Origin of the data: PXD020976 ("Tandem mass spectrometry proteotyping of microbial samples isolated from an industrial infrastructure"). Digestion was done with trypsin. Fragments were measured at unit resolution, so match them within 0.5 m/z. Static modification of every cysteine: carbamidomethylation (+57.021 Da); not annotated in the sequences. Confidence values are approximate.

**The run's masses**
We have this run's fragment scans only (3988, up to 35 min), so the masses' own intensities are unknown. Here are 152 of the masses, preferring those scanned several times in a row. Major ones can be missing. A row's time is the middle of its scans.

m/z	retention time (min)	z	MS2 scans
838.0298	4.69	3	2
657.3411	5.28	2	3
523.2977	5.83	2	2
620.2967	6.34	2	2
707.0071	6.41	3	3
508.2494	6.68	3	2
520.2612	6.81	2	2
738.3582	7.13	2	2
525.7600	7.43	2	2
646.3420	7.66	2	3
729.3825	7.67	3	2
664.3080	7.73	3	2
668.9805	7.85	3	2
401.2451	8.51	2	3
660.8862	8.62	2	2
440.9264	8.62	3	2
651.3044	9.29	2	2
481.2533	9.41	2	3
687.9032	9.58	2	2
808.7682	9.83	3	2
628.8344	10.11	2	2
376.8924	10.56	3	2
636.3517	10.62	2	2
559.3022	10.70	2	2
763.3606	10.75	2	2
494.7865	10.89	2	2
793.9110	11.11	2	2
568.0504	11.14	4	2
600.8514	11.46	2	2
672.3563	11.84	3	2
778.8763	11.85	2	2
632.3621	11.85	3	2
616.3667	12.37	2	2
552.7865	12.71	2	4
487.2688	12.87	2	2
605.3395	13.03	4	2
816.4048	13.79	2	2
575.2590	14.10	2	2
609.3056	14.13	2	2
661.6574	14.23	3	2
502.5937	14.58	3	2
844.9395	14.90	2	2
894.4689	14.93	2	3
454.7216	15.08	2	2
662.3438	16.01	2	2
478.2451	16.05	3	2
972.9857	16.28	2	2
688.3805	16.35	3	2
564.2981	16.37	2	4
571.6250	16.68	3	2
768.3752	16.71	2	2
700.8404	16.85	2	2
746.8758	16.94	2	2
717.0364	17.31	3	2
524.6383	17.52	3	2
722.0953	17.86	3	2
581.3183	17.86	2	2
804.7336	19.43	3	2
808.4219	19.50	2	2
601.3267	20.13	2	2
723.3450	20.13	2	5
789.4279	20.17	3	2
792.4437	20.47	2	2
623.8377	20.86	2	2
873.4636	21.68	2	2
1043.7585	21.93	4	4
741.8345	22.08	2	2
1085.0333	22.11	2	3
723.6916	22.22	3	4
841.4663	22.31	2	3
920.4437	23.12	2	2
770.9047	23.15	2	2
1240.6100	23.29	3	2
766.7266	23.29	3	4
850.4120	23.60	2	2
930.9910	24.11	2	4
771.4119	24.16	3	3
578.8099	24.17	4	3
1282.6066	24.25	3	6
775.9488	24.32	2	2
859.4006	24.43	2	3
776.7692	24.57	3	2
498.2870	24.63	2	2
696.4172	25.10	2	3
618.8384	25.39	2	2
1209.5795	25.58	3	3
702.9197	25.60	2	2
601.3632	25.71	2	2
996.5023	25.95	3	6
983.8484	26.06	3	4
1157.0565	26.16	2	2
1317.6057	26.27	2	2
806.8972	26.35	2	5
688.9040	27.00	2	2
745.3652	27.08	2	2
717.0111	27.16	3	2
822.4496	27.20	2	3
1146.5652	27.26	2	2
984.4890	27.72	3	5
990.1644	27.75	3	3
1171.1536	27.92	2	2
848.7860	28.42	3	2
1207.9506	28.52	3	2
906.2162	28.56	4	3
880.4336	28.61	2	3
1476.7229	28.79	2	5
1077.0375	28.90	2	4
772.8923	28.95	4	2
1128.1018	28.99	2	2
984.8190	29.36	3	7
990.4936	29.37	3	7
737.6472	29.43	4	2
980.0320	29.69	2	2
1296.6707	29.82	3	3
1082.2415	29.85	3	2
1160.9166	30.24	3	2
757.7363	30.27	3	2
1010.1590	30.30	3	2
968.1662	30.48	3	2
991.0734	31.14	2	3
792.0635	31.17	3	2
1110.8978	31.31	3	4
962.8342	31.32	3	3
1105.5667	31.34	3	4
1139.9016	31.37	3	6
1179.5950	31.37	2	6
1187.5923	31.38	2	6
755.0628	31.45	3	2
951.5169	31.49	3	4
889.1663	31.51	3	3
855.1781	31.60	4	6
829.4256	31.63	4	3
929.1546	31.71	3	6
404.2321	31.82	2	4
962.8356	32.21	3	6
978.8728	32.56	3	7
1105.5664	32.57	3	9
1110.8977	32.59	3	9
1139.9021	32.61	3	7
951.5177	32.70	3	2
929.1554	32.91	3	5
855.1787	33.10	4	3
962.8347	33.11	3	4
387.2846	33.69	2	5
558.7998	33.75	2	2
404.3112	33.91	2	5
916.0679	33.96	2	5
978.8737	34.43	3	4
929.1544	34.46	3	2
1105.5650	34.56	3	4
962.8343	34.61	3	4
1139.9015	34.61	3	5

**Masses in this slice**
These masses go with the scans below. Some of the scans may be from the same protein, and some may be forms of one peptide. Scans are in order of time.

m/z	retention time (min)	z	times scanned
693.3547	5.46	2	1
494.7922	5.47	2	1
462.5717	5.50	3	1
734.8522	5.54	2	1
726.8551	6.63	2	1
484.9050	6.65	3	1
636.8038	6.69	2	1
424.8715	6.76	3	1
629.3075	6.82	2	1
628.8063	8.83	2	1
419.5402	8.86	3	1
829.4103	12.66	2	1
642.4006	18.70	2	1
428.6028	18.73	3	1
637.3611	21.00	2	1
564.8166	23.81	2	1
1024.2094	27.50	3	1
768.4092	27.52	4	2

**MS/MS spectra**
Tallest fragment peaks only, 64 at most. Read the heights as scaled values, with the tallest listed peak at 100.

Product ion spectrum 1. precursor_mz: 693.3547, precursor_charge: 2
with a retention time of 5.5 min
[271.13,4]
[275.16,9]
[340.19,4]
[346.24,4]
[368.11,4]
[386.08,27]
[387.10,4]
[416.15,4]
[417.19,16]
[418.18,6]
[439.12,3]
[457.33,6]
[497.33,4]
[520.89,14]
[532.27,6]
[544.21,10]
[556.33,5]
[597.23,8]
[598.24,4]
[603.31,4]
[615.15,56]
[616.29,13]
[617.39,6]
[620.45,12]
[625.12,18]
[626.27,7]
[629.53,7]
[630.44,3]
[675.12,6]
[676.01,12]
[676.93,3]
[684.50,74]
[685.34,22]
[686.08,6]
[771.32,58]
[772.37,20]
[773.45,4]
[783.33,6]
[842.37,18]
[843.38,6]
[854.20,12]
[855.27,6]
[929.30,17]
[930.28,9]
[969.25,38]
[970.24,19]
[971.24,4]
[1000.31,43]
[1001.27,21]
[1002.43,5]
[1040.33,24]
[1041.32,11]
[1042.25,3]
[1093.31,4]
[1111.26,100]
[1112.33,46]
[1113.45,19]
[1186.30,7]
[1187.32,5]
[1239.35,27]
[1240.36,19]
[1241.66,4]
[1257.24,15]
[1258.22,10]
Possible identities:
- KAADASAPAADAAKQ, 0.99
From: Uncharacterized protein (C0Q88_17660, A0A1C0XE28, Ralstonia pickettii)
Assigned peaks:
| m/z | ion |
|---|---|
| 271.13 | b3 |
| 275.16 | y2 |
| 346.24 | y3 |
| 368.11 | b4-H2O |
| 386.08 | b4 |
| 387.10 | b4 isotope |
| 417.19 | y4 |
| 418.18 | y4 isotope |
| 439.12 | b5-H2O |
| 520.89 | b12++ |
| 532.27 | y5 |
| 544.21 | b6 |
| 597.23 | b7-H2O |
| 603.31 | y6 |
| 615.15 | b7 |
| 616.29 | b7 isotope |
| 620.45 | b14++ or y14-H2O++ |
| 684.50 | p-H2O++ |
| 771.32 | y8 |
| 772.37 | y8 isotope |
| 783.33 | b9 |
| 842.37 | y9 |
| 843.38 | y9 isotope |
| 854.20 | b10 |
| 855.27 | b10 isotope |
| 929.30 | y10 |
| 930.28 | y10 isotope |
| 969.25 | b11 |
| 970.24 | b11 isotope |
| 1000.31 | y11 |
| 1001.27 | y11 isotope |
| 1040.33 | b12 |
| 1041.32 | b12 isotope |
| 1093.31 | b13-H2O |
| 1111.26 | b13 |
| 1112.33 | b13 isotope |
| 1186.30 | y13 |
| 1187.32 | y13 isotope |
| 1239.35 | b14 or y14-H2O |
| 1257.24 | y14 |
| 1258.22 | y14 isotope |

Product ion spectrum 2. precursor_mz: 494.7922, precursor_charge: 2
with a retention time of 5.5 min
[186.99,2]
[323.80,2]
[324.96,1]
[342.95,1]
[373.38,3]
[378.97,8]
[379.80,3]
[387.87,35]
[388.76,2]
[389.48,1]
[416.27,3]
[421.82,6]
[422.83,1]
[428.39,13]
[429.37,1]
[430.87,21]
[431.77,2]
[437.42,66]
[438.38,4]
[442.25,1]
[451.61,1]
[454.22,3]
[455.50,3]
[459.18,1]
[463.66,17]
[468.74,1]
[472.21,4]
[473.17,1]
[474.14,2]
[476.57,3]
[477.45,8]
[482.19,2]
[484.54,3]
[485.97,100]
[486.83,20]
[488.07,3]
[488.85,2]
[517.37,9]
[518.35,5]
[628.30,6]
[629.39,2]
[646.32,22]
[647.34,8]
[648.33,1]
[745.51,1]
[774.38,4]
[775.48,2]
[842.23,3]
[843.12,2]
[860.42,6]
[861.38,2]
Possible identities:
- DVKETLRK, 0.95
From: Alkyl hydroperoxide reductase C (ahpC, A0A1C0XPY9, Ralstonia pickettii)
Assigned peaks:
| m/z | ion |
|---|---|
| 186.99 | a2 |
| 378.97 | y6-H2O++ |
| 387.87 | y6++ |
| 416.27 | y3 |
| 428.39 | y7-H2O++ |
| 437.42 | y7++ |
| 454.22 | b4-H2O |
| 472.21 | b4 |
| 473.17 | b4 isotope |
| 485.97 | p-H2O++ |
| 517.37 | y4 |
| 628.30 | y5-H2O |
| 646.32 | y5 |
| 647.34 | y5 isotope |
| 774.38 | y6 |
| 775.48 | y6 isotope |

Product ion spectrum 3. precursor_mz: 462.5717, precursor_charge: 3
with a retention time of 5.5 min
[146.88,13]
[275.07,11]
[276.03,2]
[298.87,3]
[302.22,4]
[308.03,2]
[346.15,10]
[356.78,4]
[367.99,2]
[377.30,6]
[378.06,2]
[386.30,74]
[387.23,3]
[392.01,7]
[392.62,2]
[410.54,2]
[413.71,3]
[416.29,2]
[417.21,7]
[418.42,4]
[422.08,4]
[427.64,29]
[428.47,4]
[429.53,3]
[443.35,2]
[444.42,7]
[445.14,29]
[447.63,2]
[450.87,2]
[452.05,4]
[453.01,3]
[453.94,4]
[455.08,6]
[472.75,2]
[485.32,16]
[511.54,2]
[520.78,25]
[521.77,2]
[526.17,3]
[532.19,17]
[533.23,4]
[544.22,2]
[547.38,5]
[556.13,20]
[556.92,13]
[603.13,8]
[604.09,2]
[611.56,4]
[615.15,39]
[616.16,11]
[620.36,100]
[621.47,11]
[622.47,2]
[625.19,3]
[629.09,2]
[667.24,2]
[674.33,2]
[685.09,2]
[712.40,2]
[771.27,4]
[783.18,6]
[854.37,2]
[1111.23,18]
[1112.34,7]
Same neutral mass as scan 1, at another charge and at about the same time. Recurring here: that scan's b12++, b13, y2, y3, y4, y5, y6 and y8.
Possible identities:
- KAADASAPAADAAKQ, 0.99
From: Uncharacterized protein (C0Q88_17660, A0A1C0XE28, Ralstonia pickettii)
Assigned peaks:
| m/z | ion |
|---|---|
| 146.88 | y1 |
| 275.07 | y2 |
| 302.22 | y6++ |
| 346.15 | y3 |
| 356.78 | b8++ |
| 386.30 | y8++ |
| 392.01 | b9++ |
| 417.21 | y4 |
| 427.64 | b10++ |
| 485.32 | b11++ |
| 520.78 | b12++ |
| 526.17 | b6-H2O |
| 532.19 | y5 |
| 533.23 | y5 isotope |
| 544.22 | b6 |
| 556.13 | b13++ |
| 603.13 | y6 |
| 604.09 | y6 isotope |
| 615.15 | b7 |
| 616.16 | b7 isotope |
| 620.36 | b14++ |
| 629.09 | y14++ |
| 674.33 | y7 |
| 771.27 | y8 |
| 783.18 | b9 |
| 854.37 | b10 |
| 1111.23 | b13 |
| 1112.34 | b13 isotope |

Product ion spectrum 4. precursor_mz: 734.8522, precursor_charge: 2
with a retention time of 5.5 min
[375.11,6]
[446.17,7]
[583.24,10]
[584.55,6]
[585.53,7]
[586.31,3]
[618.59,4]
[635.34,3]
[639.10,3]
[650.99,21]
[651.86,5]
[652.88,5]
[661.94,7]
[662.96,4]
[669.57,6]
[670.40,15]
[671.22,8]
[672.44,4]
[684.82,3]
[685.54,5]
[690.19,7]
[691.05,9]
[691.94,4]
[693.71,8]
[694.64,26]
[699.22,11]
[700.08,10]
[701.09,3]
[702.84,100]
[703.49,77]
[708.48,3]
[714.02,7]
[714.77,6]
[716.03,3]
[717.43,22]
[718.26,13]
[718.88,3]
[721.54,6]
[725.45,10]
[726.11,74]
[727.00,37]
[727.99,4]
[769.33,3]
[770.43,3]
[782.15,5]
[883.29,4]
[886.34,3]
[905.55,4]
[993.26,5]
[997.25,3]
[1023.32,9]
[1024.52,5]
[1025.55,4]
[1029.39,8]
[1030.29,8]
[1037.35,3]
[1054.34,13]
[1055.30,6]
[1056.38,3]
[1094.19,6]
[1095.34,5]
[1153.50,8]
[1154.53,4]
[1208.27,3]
Possible identities:
- APM(+15.99)VGNNVSHANNK, 0.99
From: Large ribosomal subunit protein bL28 (rpmB, B2UAP1, Ralstonia pickettii)
Assigned peaks:
| m/z | ion |
|---|---|
| 375.11 | y3 |
| 446.17 | y4 |
| 583.24 | y5 |
| 650.99 | y12++ |
| 670.40 | y6 |
| 671.22 | y6 isotope |
| 699.22 | y13++ |
| 726.11 | p-H2O++ |
| 769.33 | y7 |
| 883.29 | y8 |
| 886.34 | b9 |
| 1023.32 | b10 |
| 1037.35 | y10-NH3 |
| 1054.34 | y10 |
| 1055.30 | y10 isotope |
| 1153.50 | y11 |
| 1154.53 | y11 isotope |

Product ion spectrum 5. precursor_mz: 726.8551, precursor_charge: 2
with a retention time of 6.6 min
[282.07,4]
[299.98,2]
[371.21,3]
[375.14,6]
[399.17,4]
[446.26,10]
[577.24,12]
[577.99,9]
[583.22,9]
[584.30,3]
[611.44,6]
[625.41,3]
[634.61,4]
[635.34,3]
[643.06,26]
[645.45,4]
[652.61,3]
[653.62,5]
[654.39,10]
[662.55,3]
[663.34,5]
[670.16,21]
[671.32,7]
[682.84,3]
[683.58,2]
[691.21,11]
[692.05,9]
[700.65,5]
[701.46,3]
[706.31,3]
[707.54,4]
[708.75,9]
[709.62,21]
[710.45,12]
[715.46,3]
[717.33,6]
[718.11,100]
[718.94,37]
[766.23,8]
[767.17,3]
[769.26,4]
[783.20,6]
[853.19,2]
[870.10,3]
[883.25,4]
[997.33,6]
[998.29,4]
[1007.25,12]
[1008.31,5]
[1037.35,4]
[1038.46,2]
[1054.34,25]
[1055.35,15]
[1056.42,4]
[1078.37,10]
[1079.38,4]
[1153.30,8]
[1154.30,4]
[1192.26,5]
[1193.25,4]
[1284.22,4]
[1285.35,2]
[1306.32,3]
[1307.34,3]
Compared with scan 4, this peptide measures about 15.99 Da lighter. Shared peaks include that scan's y3, y4, y5, y6, y7, y8, y10 and y11. Shifted by that mass, divided by the ion's charge: scan 4's b9 to 870.10, b10 to 1007.25, y12++ to 643.06, y13++ to 691.21.
Possible identities:
- APMVGNNVSHANNK, 0.99
From: Large ribosomal subunit protein bL28 (rpmB, B2UAP1, Ralstonia pickettii)
Assigned peaks:
| m/z | ion |
|---|---|
| 282.07 | b3-H2O |
| 299.98 | b3 |
| 371.21 | a4 |
| 375.14 | y3 |
| 399.17 | b4 |
| 446.26 | y4 |
| 577.24 | y11++ |
| 583.22 | y5 |
| 584.30 | y5 isotope |
| 643.06 | y12++ |
| 670.16 | y6 |
| 671.32 | y6 isotope |
| 691.21 | y13++ |
| 718.11 | p-H2O++ |
| 766.23 | b8-NH3 |
| 767.17 | b8-NH3 isotope |
| 769.26 | y7 |
| 783.20 | b8 |
| 853.19 | b9-NH3 |
| 870.10 | b9 |
| 883.25 | y8 |
| 997.33 | y9 |
| 998.29 | y9 isotope |
| 1007.25 | b10 |
| 1008.31 | b10 isotope |
| 1037.35 | y10-NH3 |
| 1038.46 | y10-NH3 isotope |
| 1054.34 | y10 |
| 1055.35 | y10 isotope |
| 1078.37 | b11 |
| 1079.38 | b11 isotope |
| 1153.30 | y11 |
| 1154.30 | y11 isotope |
| 1192.26 | b12 |
| 1193.25 | b12 isotope |
| 1306.32 | b13 |
| 1307.34 | b13 isotope |

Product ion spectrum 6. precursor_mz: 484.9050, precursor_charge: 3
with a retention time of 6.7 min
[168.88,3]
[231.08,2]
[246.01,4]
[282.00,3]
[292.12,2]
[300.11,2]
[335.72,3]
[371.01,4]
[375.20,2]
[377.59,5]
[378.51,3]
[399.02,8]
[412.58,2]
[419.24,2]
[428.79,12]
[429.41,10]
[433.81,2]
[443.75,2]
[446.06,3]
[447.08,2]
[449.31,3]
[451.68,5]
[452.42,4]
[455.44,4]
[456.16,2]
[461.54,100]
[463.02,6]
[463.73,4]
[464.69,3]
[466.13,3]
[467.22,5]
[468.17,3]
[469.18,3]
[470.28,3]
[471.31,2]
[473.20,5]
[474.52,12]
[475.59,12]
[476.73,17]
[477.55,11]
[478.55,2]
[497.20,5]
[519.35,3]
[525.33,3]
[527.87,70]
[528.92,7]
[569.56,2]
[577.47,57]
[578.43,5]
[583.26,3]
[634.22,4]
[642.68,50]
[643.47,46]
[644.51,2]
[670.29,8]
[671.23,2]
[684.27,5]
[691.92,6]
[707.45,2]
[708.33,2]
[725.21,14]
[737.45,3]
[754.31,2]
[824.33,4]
The same neutral mass as scan 5, at another charge and at about the same time. Recurring here: that scan's b3, y3, y4, y5, y6, y11++ and y12++.
Possible identities:
- APMVGNNVSHANNK, 0.99
From: Large ribosomal subunit protein bL28 (rpmB, B2UAP1, Ralstonia pickettii)
Assigned peaks:
| m/z | ion |
|---|---|
| 300.11 | b3 |
| 375.20 | y3 |
| 446.06 | y4 |
| 456.16 | b5 |
| 461.54 | y13+++ |
| 527.87 | y10++ |
| 577.47 | y11++ |
| 583.26 | y5 |
| 642.68 | y12++ |
| 670.29 | y6 |
| 671.23 | y6 isotope |
| 684.27 | b7 |

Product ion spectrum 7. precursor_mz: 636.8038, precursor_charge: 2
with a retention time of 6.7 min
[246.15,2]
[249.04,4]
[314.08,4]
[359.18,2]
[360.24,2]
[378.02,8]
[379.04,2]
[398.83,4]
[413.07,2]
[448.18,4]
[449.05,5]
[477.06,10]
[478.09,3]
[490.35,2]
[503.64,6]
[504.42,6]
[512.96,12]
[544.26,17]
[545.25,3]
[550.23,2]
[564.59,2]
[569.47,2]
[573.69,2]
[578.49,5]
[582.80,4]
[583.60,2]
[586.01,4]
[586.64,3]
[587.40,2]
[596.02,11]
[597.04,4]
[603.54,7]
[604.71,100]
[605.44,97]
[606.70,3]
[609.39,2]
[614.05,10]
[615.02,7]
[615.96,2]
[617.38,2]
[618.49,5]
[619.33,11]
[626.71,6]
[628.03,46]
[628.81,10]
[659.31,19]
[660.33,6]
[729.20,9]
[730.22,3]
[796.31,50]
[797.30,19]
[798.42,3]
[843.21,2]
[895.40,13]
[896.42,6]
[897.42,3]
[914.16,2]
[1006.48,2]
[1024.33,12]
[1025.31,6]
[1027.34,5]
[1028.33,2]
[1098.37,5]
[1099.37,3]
Possible identities:
- TM(+15.99)EVHDNAIAR, 0.99
From: Alkyl hydroperoxide reductase C (ahpC, A0A1C0XPY9, Ralstonia pickettii)
Assigned peaks:
| m/z | ion |
|---|---|
| 246.15 | y2 |
| 249.04 | b2 |
| 359.18 | y3 |
| 378.02 | b3 |
| 379.04 | b3 isotope |
| 448.18 | y8++ |
| 477.06 | b4 |
| 478.09 | b4 isotope |
| 512.96 | y9++ |
| 544.26 | y5 |
| 545.25 | y5 isotope |
| 596.02 | b5-H2O |
| 597.04 | b5-H2O isotope |
| 614.05 | b5 |
| 628.03 | p-H2O++ |
| 659.31 | y6 |
| 660.33 | y6 isotope |
| 729.20 | b6 |
| 730.22 | b6 isotope |
| 796.31 | y7 |
| 797.30 | y7 isotope |
| 843.21 | b7 |
| 895.40 | y8 |
| 914.16 | b8 |
| 1006.48 | y9-H2O |
| 1024.33 | y9 |
| 1025.31 | y9 isotope |
| 1027.34 | b9 |
| 1028.33 | b9 isotope |
| 1098.37 | b10 |
| 1099.37 | b10 isotope |

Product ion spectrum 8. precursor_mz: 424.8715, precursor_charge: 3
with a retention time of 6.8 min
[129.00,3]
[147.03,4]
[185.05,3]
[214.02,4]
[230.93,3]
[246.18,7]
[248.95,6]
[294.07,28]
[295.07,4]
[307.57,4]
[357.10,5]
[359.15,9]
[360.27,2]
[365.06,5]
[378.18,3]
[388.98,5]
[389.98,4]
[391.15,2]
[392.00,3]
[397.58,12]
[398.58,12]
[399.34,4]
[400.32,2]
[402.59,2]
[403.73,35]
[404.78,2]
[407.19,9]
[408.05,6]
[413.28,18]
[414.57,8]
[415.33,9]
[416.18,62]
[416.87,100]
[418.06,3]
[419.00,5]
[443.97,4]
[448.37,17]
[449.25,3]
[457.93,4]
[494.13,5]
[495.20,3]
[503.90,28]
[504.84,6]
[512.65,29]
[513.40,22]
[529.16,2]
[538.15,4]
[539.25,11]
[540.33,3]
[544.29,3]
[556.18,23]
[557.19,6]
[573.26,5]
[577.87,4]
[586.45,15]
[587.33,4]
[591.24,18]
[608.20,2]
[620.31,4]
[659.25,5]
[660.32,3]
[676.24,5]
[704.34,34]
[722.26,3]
The same neutral mass as scan 7, at another charge and at about the same time. Shared peaks include that scan's b2, b3, y2, y3, y5, y6, y8++ and y9++.
Possible identities:
- TM(+15.99)EVHDNAIAR, 0.99
From: Alkyl hydroperoxide reductase C (ahpC, A0A1C0XPY9, Ralstonia pickettii)
Assigned peaks:
| m/z | ion |
|---|---|
| 246.18 | y2 |
| 248.95 | b2 |
| 359.15 | y3 |
| 360.27 | y3 isotope |
| 378.18 | b3 |
| 398.58 | y7++ |
| 413.28 | b7-H2O++ or y4-NH3 |
| 448.37 | y8++ |
| 503.90 | y9-H2O++ |
| 512.65 | y9++ |
| 544.29 | y5 |
| 586.45 | y10++ |
| 659.25 | y6 |
| 660.32 | y6 isotope |

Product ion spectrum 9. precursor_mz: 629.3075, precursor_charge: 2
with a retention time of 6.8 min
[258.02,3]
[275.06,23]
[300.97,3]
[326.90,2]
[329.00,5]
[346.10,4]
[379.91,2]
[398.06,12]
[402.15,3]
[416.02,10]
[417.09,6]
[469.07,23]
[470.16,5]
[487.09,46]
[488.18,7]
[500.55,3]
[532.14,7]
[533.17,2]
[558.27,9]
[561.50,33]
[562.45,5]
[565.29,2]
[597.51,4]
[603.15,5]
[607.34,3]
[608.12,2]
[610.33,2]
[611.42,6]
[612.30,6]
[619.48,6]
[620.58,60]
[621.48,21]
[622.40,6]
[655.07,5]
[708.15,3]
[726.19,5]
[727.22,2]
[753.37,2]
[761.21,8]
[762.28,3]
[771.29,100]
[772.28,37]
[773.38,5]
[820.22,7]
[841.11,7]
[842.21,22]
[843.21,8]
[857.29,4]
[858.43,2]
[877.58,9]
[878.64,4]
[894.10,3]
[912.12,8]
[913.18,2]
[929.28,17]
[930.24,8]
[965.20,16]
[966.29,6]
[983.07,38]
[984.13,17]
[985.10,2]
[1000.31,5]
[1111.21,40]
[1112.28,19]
Against scan 3, the neutral mass is about 128.09 Da lighter. The peaks in common include scan 3's y2, y3, y5, y6 and y8. Shifted by that mass: scan 3's b6 to 416.02 (b5 here), b7 to 487.09 (b6 here), b9 to 655.07 (b8 here), b10 to 726.19 (b9 here), b13 to 983.07 (b12 here).
Possible identities:
- AADASAPAADAAKQ, 0.99
From: Uncharacterized protein (C0Q88_17660, A0A1C0XE28, Ralstonia pickettii)
Assigned peaks:
| m/z | ion |
|---|---|
| 275.06 | y2 |
| 300.97 | a4 |
| 346.10 | y3 |
| 398.06 | b5-H2O |
| 416.02 | b5 |
| 469.07 | b6-H2O |
| 470.16 | b6-H2O isotope |
| 487.09 | b6 |
| 488.18 | b6 isotope |
| 532.14 | y5 |
| 533.17 | y5 isotope |
| 558.27 | y12++ |
| 603.15 | y6 |
| 620.58 | p-H2O++ |
| 655.07 | b8 |
| 708.15 | b9-H2O |
| 726.19 | b9 |
| 727.22 | b9 isotope |
| 771.29 | y8 |
| 772.28 | y8 isotope |
| 841.11 | b10 |
| 842.21 | y9 |
| 843.21 | y9 isotope |
| 894.10 | b11-H2O |
| 929.28 | y10 |
| 930.24 | y10 isotope |
| 965.20 | b12-H2O |
| 966.29 | b12-H2O isotope |
| 983.07 | b12 |
| 984.13 | b12 isotope |
| 1000.31 | y11 |
| 1111.21 | b13 |
| 1112.28 | b13 isotope |

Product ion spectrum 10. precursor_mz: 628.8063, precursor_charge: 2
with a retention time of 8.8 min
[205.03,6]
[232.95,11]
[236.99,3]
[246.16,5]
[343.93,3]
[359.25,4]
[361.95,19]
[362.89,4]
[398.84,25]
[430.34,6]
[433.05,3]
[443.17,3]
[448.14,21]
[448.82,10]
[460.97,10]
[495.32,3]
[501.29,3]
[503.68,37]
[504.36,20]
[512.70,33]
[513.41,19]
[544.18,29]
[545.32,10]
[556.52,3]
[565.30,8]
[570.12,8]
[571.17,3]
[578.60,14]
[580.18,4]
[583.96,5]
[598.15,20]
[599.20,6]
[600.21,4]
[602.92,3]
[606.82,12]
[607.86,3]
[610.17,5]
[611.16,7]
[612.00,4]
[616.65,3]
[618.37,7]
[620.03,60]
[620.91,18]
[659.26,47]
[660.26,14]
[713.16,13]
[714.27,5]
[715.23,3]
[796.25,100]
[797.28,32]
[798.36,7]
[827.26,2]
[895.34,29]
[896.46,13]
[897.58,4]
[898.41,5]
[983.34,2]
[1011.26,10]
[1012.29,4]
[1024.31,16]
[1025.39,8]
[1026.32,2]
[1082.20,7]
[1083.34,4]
Compared with scan 8, this peptide measures about 15.99 Da lighter. Recurring here: that scan's y2, y3, y5, y6, y7++, y8++ and y9++. Moved by the same mass, divided by the ion's charge: scan 8's b2 to 232.95, b3 to 361.95, y10++ to 578.60.
Possible identities:
- TMEVHDNAIAR, 0.99
From: Alkyl hydroperoxide reductase C (ahpC, A0A1C0XPY9, Ralstonia pickettii)
Assigned peaks:
| m/z | ion |
|---|---|
| 205.03 | a2 |
| 232.95 | b2 |
| 246.16 | y2 |
| 343.93 | b3-H2O |
| 359.25 | y3 |
| 361.95 | b3 |
| 362.89 | b3 isotope |
| 398.84 | y7++ |
| 433.05 | a4 |
| 443.17 | b4-H2O |
| 448.14 | y8++ |
| 460.97 | b4 |
| 503.68 | y9-H2O++ |
| 512.70 | y9++ |
| 544.18 | y5 |
| 545.32 | y5 isotope |
| 570.12 | a5 |
| 578.60 | y10++ |
| 580.18 | b5-H2O |
| 598.15 | b5 |
| 599.20 | b5 isotope |
| 620.03 | p-H2O++ |
| 659.26 | y6 |
| 660.26 | y6 isotope |
| 713.16 | b6 |
| 714.27 | b6 isotope |
| 796.25 | y7 |
| 797.28 | y7 isotope |
| 827.26 | b7 |
| 895.34 | y8 |
| 896.46 | y8 isotope |
| 983.34 | a9 |
| 1011.26 | b9 |
| 1012.29 | b9 isotope |
| 1024.31 | y9 |
| 1025.39 | y9 isotope |

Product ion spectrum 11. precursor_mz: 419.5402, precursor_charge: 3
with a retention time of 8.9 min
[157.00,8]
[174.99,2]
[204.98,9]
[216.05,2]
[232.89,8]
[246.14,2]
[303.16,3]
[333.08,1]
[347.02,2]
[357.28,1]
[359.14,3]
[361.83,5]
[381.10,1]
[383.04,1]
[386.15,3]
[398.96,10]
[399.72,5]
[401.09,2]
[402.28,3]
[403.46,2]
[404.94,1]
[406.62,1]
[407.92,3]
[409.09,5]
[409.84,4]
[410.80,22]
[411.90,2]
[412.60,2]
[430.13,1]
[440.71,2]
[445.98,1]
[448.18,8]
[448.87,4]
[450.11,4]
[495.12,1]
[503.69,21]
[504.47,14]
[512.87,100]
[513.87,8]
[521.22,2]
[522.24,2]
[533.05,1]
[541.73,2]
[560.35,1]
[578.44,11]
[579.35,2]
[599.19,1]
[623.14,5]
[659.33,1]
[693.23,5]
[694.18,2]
The same neutral mass as scan 10, at another charge and at about the same time. Recurring here: scan 10's b2, b3, y3, y7++, y8++, y9++ and y10++.
Possible identities:
- TMEVHDNAIAR, 0.99
From: Alkyl hydroperoxide reductase C (ahpC, A0A1C0XPY9, Ralstonia pickettii)
Assigned peaks:
| m/z | ion |
|---|---|
| 157.00 | y1-H2O |
| 204.98 | a2 |
| 232.89 | b2 |
| 359.14 | y3 |
| 361.83 | b3 |
| 398.96 | y7++ |
| 448.18 | y8++ |
| 503.69 | y9-H2O++ |
| 512.87 | y9++ |
| 578.44 | y10++ |

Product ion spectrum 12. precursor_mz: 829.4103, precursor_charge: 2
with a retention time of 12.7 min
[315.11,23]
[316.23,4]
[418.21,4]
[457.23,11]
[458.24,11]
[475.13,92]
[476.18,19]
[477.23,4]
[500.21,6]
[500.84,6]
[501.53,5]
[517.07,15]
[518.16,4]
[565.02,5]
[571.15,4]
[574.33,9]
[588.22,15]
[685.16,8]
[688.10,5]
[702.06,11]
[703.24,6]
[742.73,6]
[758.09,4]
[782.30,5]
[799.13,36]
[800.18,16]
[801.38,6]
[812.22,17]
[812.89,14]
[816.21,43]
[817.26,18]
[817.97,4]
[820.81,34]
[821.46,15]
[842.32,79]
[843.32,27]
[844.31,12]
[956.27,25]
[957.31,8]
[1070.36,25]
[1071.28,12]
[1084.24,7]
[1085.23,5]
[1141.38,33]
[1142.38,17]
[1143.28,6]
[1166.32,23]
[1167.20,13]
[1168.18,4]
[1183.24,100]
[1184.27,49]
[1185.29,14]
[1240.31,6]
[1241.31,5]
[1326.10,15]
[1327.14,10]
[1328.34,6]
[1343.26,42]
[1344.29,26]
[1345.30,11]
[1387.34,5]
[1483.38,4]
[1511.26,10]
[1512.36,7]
Possible identities:
- AAQFVANNPGNVCPAK, 0.99
From: Alkyl hydroperoxide reductase C (ahpC, A0A1C0XPY9, Ralstonia pickettii)
Assigned peaks:
| m/z | ion |
|---|---|
| 315.11 | y3 |
| 418.21 | b4 |
| 475.13 | y4 |
| 476.18 | y4 isotope |
| 500.21 | b5-NH3 |
| 517.07 | b5 |
| 518.16 | b5 isotope |
| 571.15 | b6-NH3 |
| 574.33 | y5 |
| 588.22 | b6 |
| 685.16 | b7-NH3 |
| 688.10 | y6 |
| 702.06 | b7 |
| 703.24 | b7 isotope |
| 799.13 | b8-NH3 |
| 800.18 | b8-NH3 isotope |
| 816.21 | b8 |
| 817.26 | b8 isotope |
| 842.32 | y8 |
| 843.32 | y8 isotope |
| 956.27 | y9 |
| 957.31 | y9 isotope |
| 1070.36 | y10 |
| 1071.28 | y10 isotope |
| 1084.24 | b11 |
| 1085.23 | b11 isotope |
| 1141.38 | y11 |
| 1142.38 | y11 isotope |
| 1166.32 | b12-NH3 |
| 1167.20 | b12-NH3 isotope |
| 1183.24 | b12 |
| 1184.27 | b12 isotope |

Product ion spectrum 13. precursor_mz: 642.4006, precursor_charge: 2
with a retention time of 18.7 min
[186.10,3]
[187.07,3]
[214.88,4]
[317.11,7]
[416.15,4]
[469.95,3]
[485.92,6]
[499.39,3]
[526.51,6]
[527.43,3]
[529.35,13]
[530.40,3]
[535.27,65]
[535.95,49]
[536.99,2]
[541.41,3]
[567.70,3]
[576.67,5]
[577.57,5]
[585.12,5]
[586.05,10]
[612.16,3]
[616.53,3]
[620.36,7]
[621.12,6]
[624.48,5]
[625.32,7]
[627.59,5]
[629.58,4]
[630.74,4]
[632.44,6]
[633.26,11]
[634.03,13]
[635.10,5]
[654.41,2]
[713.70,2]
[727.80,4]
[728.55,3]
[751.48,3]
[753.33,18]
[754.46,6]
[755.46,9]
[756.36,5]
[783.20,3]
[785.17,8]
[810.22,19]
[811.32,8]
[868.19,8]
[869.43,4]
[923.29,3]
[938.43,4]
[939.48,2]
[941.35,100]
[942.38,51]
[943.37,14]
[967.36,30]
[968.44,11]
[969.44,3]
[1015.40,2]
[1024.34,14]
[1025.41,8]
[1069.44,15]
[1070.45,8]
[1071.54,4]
Possible identities:
- TIKPSLDLVGKI, 0.99
From: Alkyl hydroperoxide reductase C (ahpC, A0A1C0XPY9, Ralstonia pickettii)
Assigned peaks:
| m/z | ion |
|---|---|
| 187.07 | a2 |
| 214.88 | b2 |
| 317.11 | y3 |
| 416.15 | y4 |
| 529.35 | y5 |
| 530.40 | y5 isotope |
| 535.27 | y10++ |
| 633.26 | p-H2O++ |
| 634.03 | p-NH3++ |
| 755.46 | b7 |
| 756.36 | b7 isotope |
| 868.19 | b8 |
| 923.29 | y9-H2O |
| 941.35 | y9 |
| 942.38 | y9 isotope |
| 967.36 | b9 |
| 968.44 | b9 isotope |
| 1024.34 | b10 |
| 1025.41 | b10 isotope |
| 1069.44 | y10 |
| 1070.45 | y10 isotope |

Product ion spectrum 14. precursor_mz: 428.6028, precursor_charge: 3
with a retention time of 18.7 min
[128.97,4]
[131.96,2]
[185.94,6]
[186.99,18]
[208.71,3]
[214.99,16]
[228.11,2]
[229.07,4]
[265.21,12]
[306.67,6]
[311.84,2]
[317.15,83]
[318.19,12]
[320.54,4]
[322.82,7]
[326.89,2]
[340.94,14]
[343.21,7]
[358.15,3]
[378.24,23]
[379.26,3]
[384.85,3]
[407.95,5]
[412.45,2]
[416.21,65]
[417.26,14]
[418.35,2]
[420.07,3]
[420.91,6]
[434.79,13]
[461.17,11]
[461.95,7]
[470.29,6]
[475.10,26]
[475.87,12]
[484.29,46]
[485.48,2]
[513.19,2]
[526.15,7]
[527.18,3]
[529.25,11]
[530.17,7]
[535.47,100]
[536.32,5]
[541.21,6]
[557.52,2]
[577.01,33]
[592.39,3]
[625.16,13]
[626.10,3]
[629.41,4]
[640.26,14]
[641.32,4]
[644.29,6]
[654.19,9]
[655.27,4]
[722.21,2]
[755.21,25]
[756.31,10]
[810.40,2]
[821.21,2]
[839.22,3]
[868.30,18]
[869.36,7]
The same neutral mass as scan 13, in a different charge state and at about the same time. The peaks in common include that scan's b2, b7, b8, y3, y4, y5 and y10++.
Possible identities:
- TIKPSLDLVGKI, 0.99
From: Alkyl hydroperoxide reductase C (ahpC, A0A1C0XPY9, Ralstonia pickettii)
Assigned peaks:
| m/z | ion |
|---|---|
| 131.96 | y1 |
| 186.99 | a2 |
| 214.99 | b2 |
| 265.21 | y5++ |
| 317.15 | y3 |
| 320.54 | b6++ |
| 322.82 | y6++ |
| 343.21 | b3 |
| 378.24 | b7++ |
| 416.21 | y4 |
| 417.26 | y4 isotope |
| 434.79 | b8++ |
| 475.10 | b9-H2O++ |
| 484.29 | b9++ |
| 529.25 | y5 |
| 535.47 | y10++ |
| 577.01 | b11++ |
| 640.26 | b6 |
| 641.32 | b6 isotope |
| 644.29 | y6 |
| 755.21 | b7 |
| 756.31 | b7 isotope |
| 868.30 | b8 |
| 869.36 | b8 isotope |

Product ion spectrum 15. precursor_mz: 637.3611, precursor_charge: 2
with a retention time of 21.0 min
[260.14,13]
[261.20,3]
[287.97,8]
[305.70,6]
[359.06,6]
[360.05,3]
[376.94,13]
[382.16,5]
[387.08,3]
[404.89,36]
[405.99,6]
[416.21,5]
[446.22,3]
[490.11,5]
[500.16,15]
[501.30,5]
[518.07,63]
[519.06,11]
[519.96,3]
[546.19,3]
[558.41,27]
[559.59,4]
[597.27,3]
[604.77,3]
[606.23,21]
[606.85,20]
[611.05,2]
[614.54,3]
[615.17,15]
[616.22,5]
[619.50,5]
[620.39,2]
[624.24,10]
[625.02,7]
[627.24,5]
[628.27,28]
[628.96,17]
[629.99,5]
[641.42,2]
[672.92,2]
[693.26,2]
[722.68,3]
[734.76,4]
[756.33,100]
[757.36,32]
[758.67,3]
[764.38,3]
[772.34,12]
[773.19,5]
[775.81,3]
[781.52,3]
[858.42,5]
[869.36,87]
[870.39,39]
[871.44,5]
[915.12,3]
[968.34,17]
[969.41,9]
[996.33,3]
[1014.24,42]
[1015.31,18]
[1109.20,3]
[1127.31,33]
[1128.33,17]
Possible identities:
- GTFVIDPQGVIK, 0.99
From: Alkyl hydroperoxide reductase C (ahpC, A0A1C0XPY9, Ralstonia pickettii)
Assigned peaks:
| m/z | ion |
|---|---|
| 260.14 | y2 |
| 287.97 | b3-H2O |
| 359.06 | y3 |
| 376.94 | a4 |
| 387.08 | b4-H2O |
| 404.89 | b4 |
| 405.99 | b4 isotope |
| 416.21 | y4 |
| 490.11 | a5 |
| 500.16 | b5-H2O |
| 501.30 | b5-H2O isotope |
| 518.07 | b5 |
| 519.06 | b5 isotope |
| 558.41 | y10++ |
| 615.17 | b6-H2O |
| 616.22 | b6-H2O isotope |
| 624.24 | y6-NH3 |
| 628.27 | p-H2O++ |
| 628.96 | p-NH3++ |
| 756.33 | y7 |
| 757.36 | y7 isotope |
| 858.42 | b8 |
| 869.36 | y8 |
| 870.39 | y8 isotope |
| 915.12 | b9 |
| 968.34 | y9 |
| 969.41 | y9 isotope |
| 996.33 | b10-H2O |
| 1014.24 | b10 |
| 1015.31 | b10 isotope |
| 1127.31 | b11 |
| 1128.33 | b11 isotope |

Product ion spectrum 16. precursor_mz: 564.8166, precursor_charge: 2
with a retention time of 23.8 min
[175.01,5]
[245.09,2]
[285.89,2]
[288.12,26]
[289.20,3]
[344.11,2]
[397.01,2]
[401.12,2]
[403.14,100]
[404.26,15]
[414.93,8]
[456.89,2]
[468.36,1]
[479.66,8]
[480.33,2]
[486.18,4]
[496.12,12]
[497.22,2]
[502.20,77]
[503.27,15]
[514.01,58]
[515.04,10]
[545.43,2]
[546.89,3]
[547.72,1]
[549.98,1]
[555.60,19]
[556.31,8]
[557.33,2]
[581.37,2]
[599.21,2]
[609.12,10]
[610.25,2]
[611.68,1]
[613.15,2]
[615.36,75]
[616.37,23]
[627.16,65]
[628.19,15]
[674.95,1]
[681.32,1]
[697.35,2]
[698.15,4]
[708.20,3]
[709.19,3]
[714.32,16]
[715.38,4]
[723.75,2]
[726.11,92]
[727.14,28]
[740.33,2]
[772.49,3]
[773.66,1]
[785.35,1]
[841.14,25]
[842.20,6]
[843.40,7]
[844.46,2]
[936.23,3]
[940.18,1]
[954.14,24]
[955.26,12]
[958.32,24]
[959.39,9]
Possible identities:
- GIDEVLVDLR, 0.99
From: Large ribosomal subunit protein bL28 (rpmB, B2UAP1, Ralstonia pickettii)
Assigned peaks:
| m/z | ion |
|---|---|
| 175.01 | y1 |
| 285.89 | b3 |
| 288.12 | y2 |
| 403.14 | y3 |
| 404.26 | y3 isotope |
| 414.93 | b4 |
| 479.66 | y8++ |
| 486.18 | a5 |
| 496.12 | b5-H2O |
| 497.22 | b5-H2O isotope |
| 502.20 | y4 |
| 503.27 | y4 isotope |
| 514.01 | b5 |
| 515.04 | b5 isotope |
| 555.60 | p-H2O++ |
| 599.21 | a6 |
| 609.12 | b6-H2O |
| 610.25 | b6-H2O isotope |
| 615.36 | y5 |
| 616.37 | y5 isotope |
| 627.16 | b6 |
| 628.19 | b6 isotope |
| 698.15 | a7 |
| 708.20 | b7-H2O |
| 714.32 | y6 |
| 715.38 | y6 isotope |
| 726.11 | b7 |
| 727.14 | b7 isotope |
| 841.14 | b8 |
| 842.20 | b8 isotope |
| 843.40 | y7 |
| 844.46 | y7 isotope |
| 936.23 | b9-H2O |
| 954.14 | b9 |
| 955.26 | b9 isotope |
| 958.32 | y8 |
| 959.39 | y8 isotope |

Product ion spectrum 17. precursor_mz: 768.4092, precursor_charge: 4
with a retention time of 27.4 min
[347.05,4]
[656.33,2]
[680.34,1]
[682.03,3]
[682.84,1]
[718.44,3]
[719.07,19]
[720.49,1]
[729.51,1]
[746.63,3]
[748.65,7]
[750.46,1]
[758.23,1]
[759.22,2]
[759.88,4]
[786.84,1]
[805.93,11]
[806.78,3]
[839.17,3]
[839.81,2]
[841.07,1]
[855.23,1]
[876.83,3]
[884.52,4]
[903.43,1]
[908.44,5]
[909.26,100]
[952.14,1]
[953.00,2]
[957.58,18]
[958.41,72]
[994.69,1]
Possible identities:
- AQFPLVGDPTHALTNAFGVHIPEEGLALR, 0.90
From: Alkyl hydroperoxide reductase C (ahpC, A0A1C0XPY9, Ralstonia pickettii)
Assigned peaks:
| m/z | ion |
|---|---|
| 347.05 | b3 |
| 656.33 | b6 |
| 719.07 | y13++ |
| 748.65 | y21+++ |
| 805.93 | y23+++ |
| 884.52 | y8 |
| 908.44 | b9-NH3 |
| 909.26 | y26+++ |

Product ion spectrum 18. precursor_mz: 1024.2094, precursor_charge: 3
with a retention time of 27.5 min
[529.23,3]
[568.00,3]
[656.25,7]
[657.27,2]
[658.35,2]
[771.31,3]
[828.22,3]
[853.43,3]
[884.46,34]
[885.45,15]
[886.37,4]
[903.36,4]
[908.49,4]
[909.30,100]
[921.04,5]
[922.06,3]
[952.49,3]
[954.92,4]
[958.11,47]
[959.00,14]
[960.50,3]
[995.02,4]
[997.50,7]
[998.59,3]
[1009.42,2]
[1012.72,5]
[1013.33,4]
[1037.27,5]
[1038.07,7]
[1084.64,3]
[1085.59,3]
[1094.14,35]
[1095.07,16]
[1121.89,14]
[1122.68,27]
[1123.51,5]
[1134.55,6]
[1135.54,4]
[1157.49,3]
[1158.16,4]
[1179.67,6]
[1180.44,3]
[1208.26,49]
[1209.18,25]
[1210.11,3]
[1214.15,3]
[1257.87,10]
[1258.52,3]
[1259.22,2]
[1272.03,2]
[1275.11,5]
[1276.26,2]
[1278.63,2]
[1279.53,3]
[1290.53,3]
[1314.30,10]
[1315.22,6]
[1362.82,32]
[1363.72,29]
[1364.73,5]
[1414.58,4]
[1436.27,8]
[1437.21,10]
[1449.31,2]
Same neutral mass as scan 17, in a different charge state and at about the same time. Shared peaks include that scan's b6, y8 and y26+++.
Possible identities:
- AQFPLVGDPTHALTNAFGVHIPEEGLALR, 0.99
From: Alkyl hydroperoxide reductase C (ahpC, A0A1C0XPY9, Ralstonia pickettii)
Assigned peaks:
| m/z | ion |
|---|---|
| 656.25 | b6 |
| 657.27 | b6 isotope |
| 658.35 | y6 |
| 828.22 | b8 |
| 884.46 | y8 |
| 885.45 | y8 isotope |
| 909.30 | y26+++ |
| 958.11 | y27+++ |
| 997.50 | y9 |
| 998.59 | y9 isotope |
| 1009.42 | b10-NH3 |
| 1094.14 | b21++ |
| 1121.89 | y21++ |
| 1134.55 | y10 |
| 1135.54 | y10 isotope |
| 1179.67 | y22++ |
| 1208.26 | y23++ |
| 1257.87 | y24++ |
| 1290.53 | y12 |
| 1314.30 | y25++ |
| 1362.82 | y26++ |
| 1436.27 | y27++ |

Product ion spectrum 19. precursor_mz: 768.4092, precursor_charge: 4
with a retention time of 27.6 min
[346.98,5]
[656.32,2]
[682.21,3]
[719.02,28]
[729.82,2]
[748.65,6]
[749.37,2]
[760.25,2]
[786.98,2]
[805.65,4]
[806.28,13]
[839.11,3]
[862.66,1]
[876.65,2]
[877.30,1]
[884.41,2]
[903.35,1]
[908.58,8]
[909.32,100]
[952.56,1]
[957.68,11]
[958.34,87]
The same precursor as scan 17 and at about the same time. Recurring here: that scan's b3, b6, y8, y21+++, y23+++ and y26+++.
Possible identities:
- AQFPLVGDPTHALTNAFGVHIPEEGLALR, 0.90
From: Alkyl hydroperoxide reductase C (ahpC, A0A1C0XPY9, Ralstonia pickettii)
Assigned peaks:
| m/z | ion |
|---|---|
| 346.98 | b3 |
| 656.32 | b6 |
| 748.65 | y21+++ |
| 805.65 | y23+++ |
| 884.41 | y8 |
| 909.32 | y26+++ |
| 958.34 | y27+++ |

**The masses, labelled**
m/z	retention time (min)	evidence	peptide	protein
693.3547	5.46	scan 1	KAADASAPAADAAKQ	Uncharacterized protein (A0A1C0XE28)
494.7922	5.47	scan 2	DVKETLRK	ahpC
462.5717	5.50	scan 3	KAADASAPAADAAKQ	Uncharacterized protein (A0A1C0XE28)
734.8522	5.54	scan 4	APM(+15.99)VGNNVSHANNK	rpmB
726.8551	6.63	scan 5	APMVGNNVSHANNK	rpmB
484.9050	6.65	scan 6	APMVGNNVSHANNK	rpmB
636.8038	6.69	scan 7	TM(+15.99)EVHDNAIAR	ahpC
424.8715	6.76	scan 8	TM(+15.99)EVHDNAIAR	ahpC
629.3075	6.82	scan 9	AADASAPAADAAKQ	Uncharacterized protein (A0A1C0XE28)
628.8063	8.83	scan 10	TMEVHDNAIAR	ahpC
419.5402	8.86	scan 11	TMEVHDNAIAR	ahpC
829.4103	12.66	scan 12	AAQFVANNPGNVCPAK	ahpC
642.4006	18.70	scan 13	TIKPSLDLVGKI	ahpC
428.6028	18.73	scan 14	TIKPSLDLVGKI	ahpC
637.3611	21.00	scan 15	GTFVIDPQGVIK	ahpC
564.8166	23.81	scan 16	GIDEVLVDLR	rpmB
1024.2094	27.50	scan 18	AQFPLVGDPTHALTNAFGVHIPEEGLALR	ahpC
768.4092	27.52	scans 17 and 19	AQFPLVGDPTHALTNAFGVHIPEEGLALR	ahpC

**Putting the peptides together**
- Scans 1, 3 and 9: 2 peptides of Uncharacterized protein (C0Q88_17660, A0A1C0XE28, Ralstonia pickettii). These scans cover residues 55-69 of its 69 residues.
- Scans 2, 7, 8, 10, 11, 12, 13, 14, 15, 17, 18 and 19: 6 peptides of Alkyl hydroperoxide reductase C (ahpC, A0A1C0XPY9, Ralstonia pickettii). These scans cover residues 92-151, 154-169 and 176-187 of its 187 residues.
- Scans 4, 5, 6 and 16: 2 peptides of Large ribosomal subunit protein bL28 (rpmB, B2UAP1, Ralstonia pickettii). These scans cover residues 11-24 and 63-72 of its 77 residues.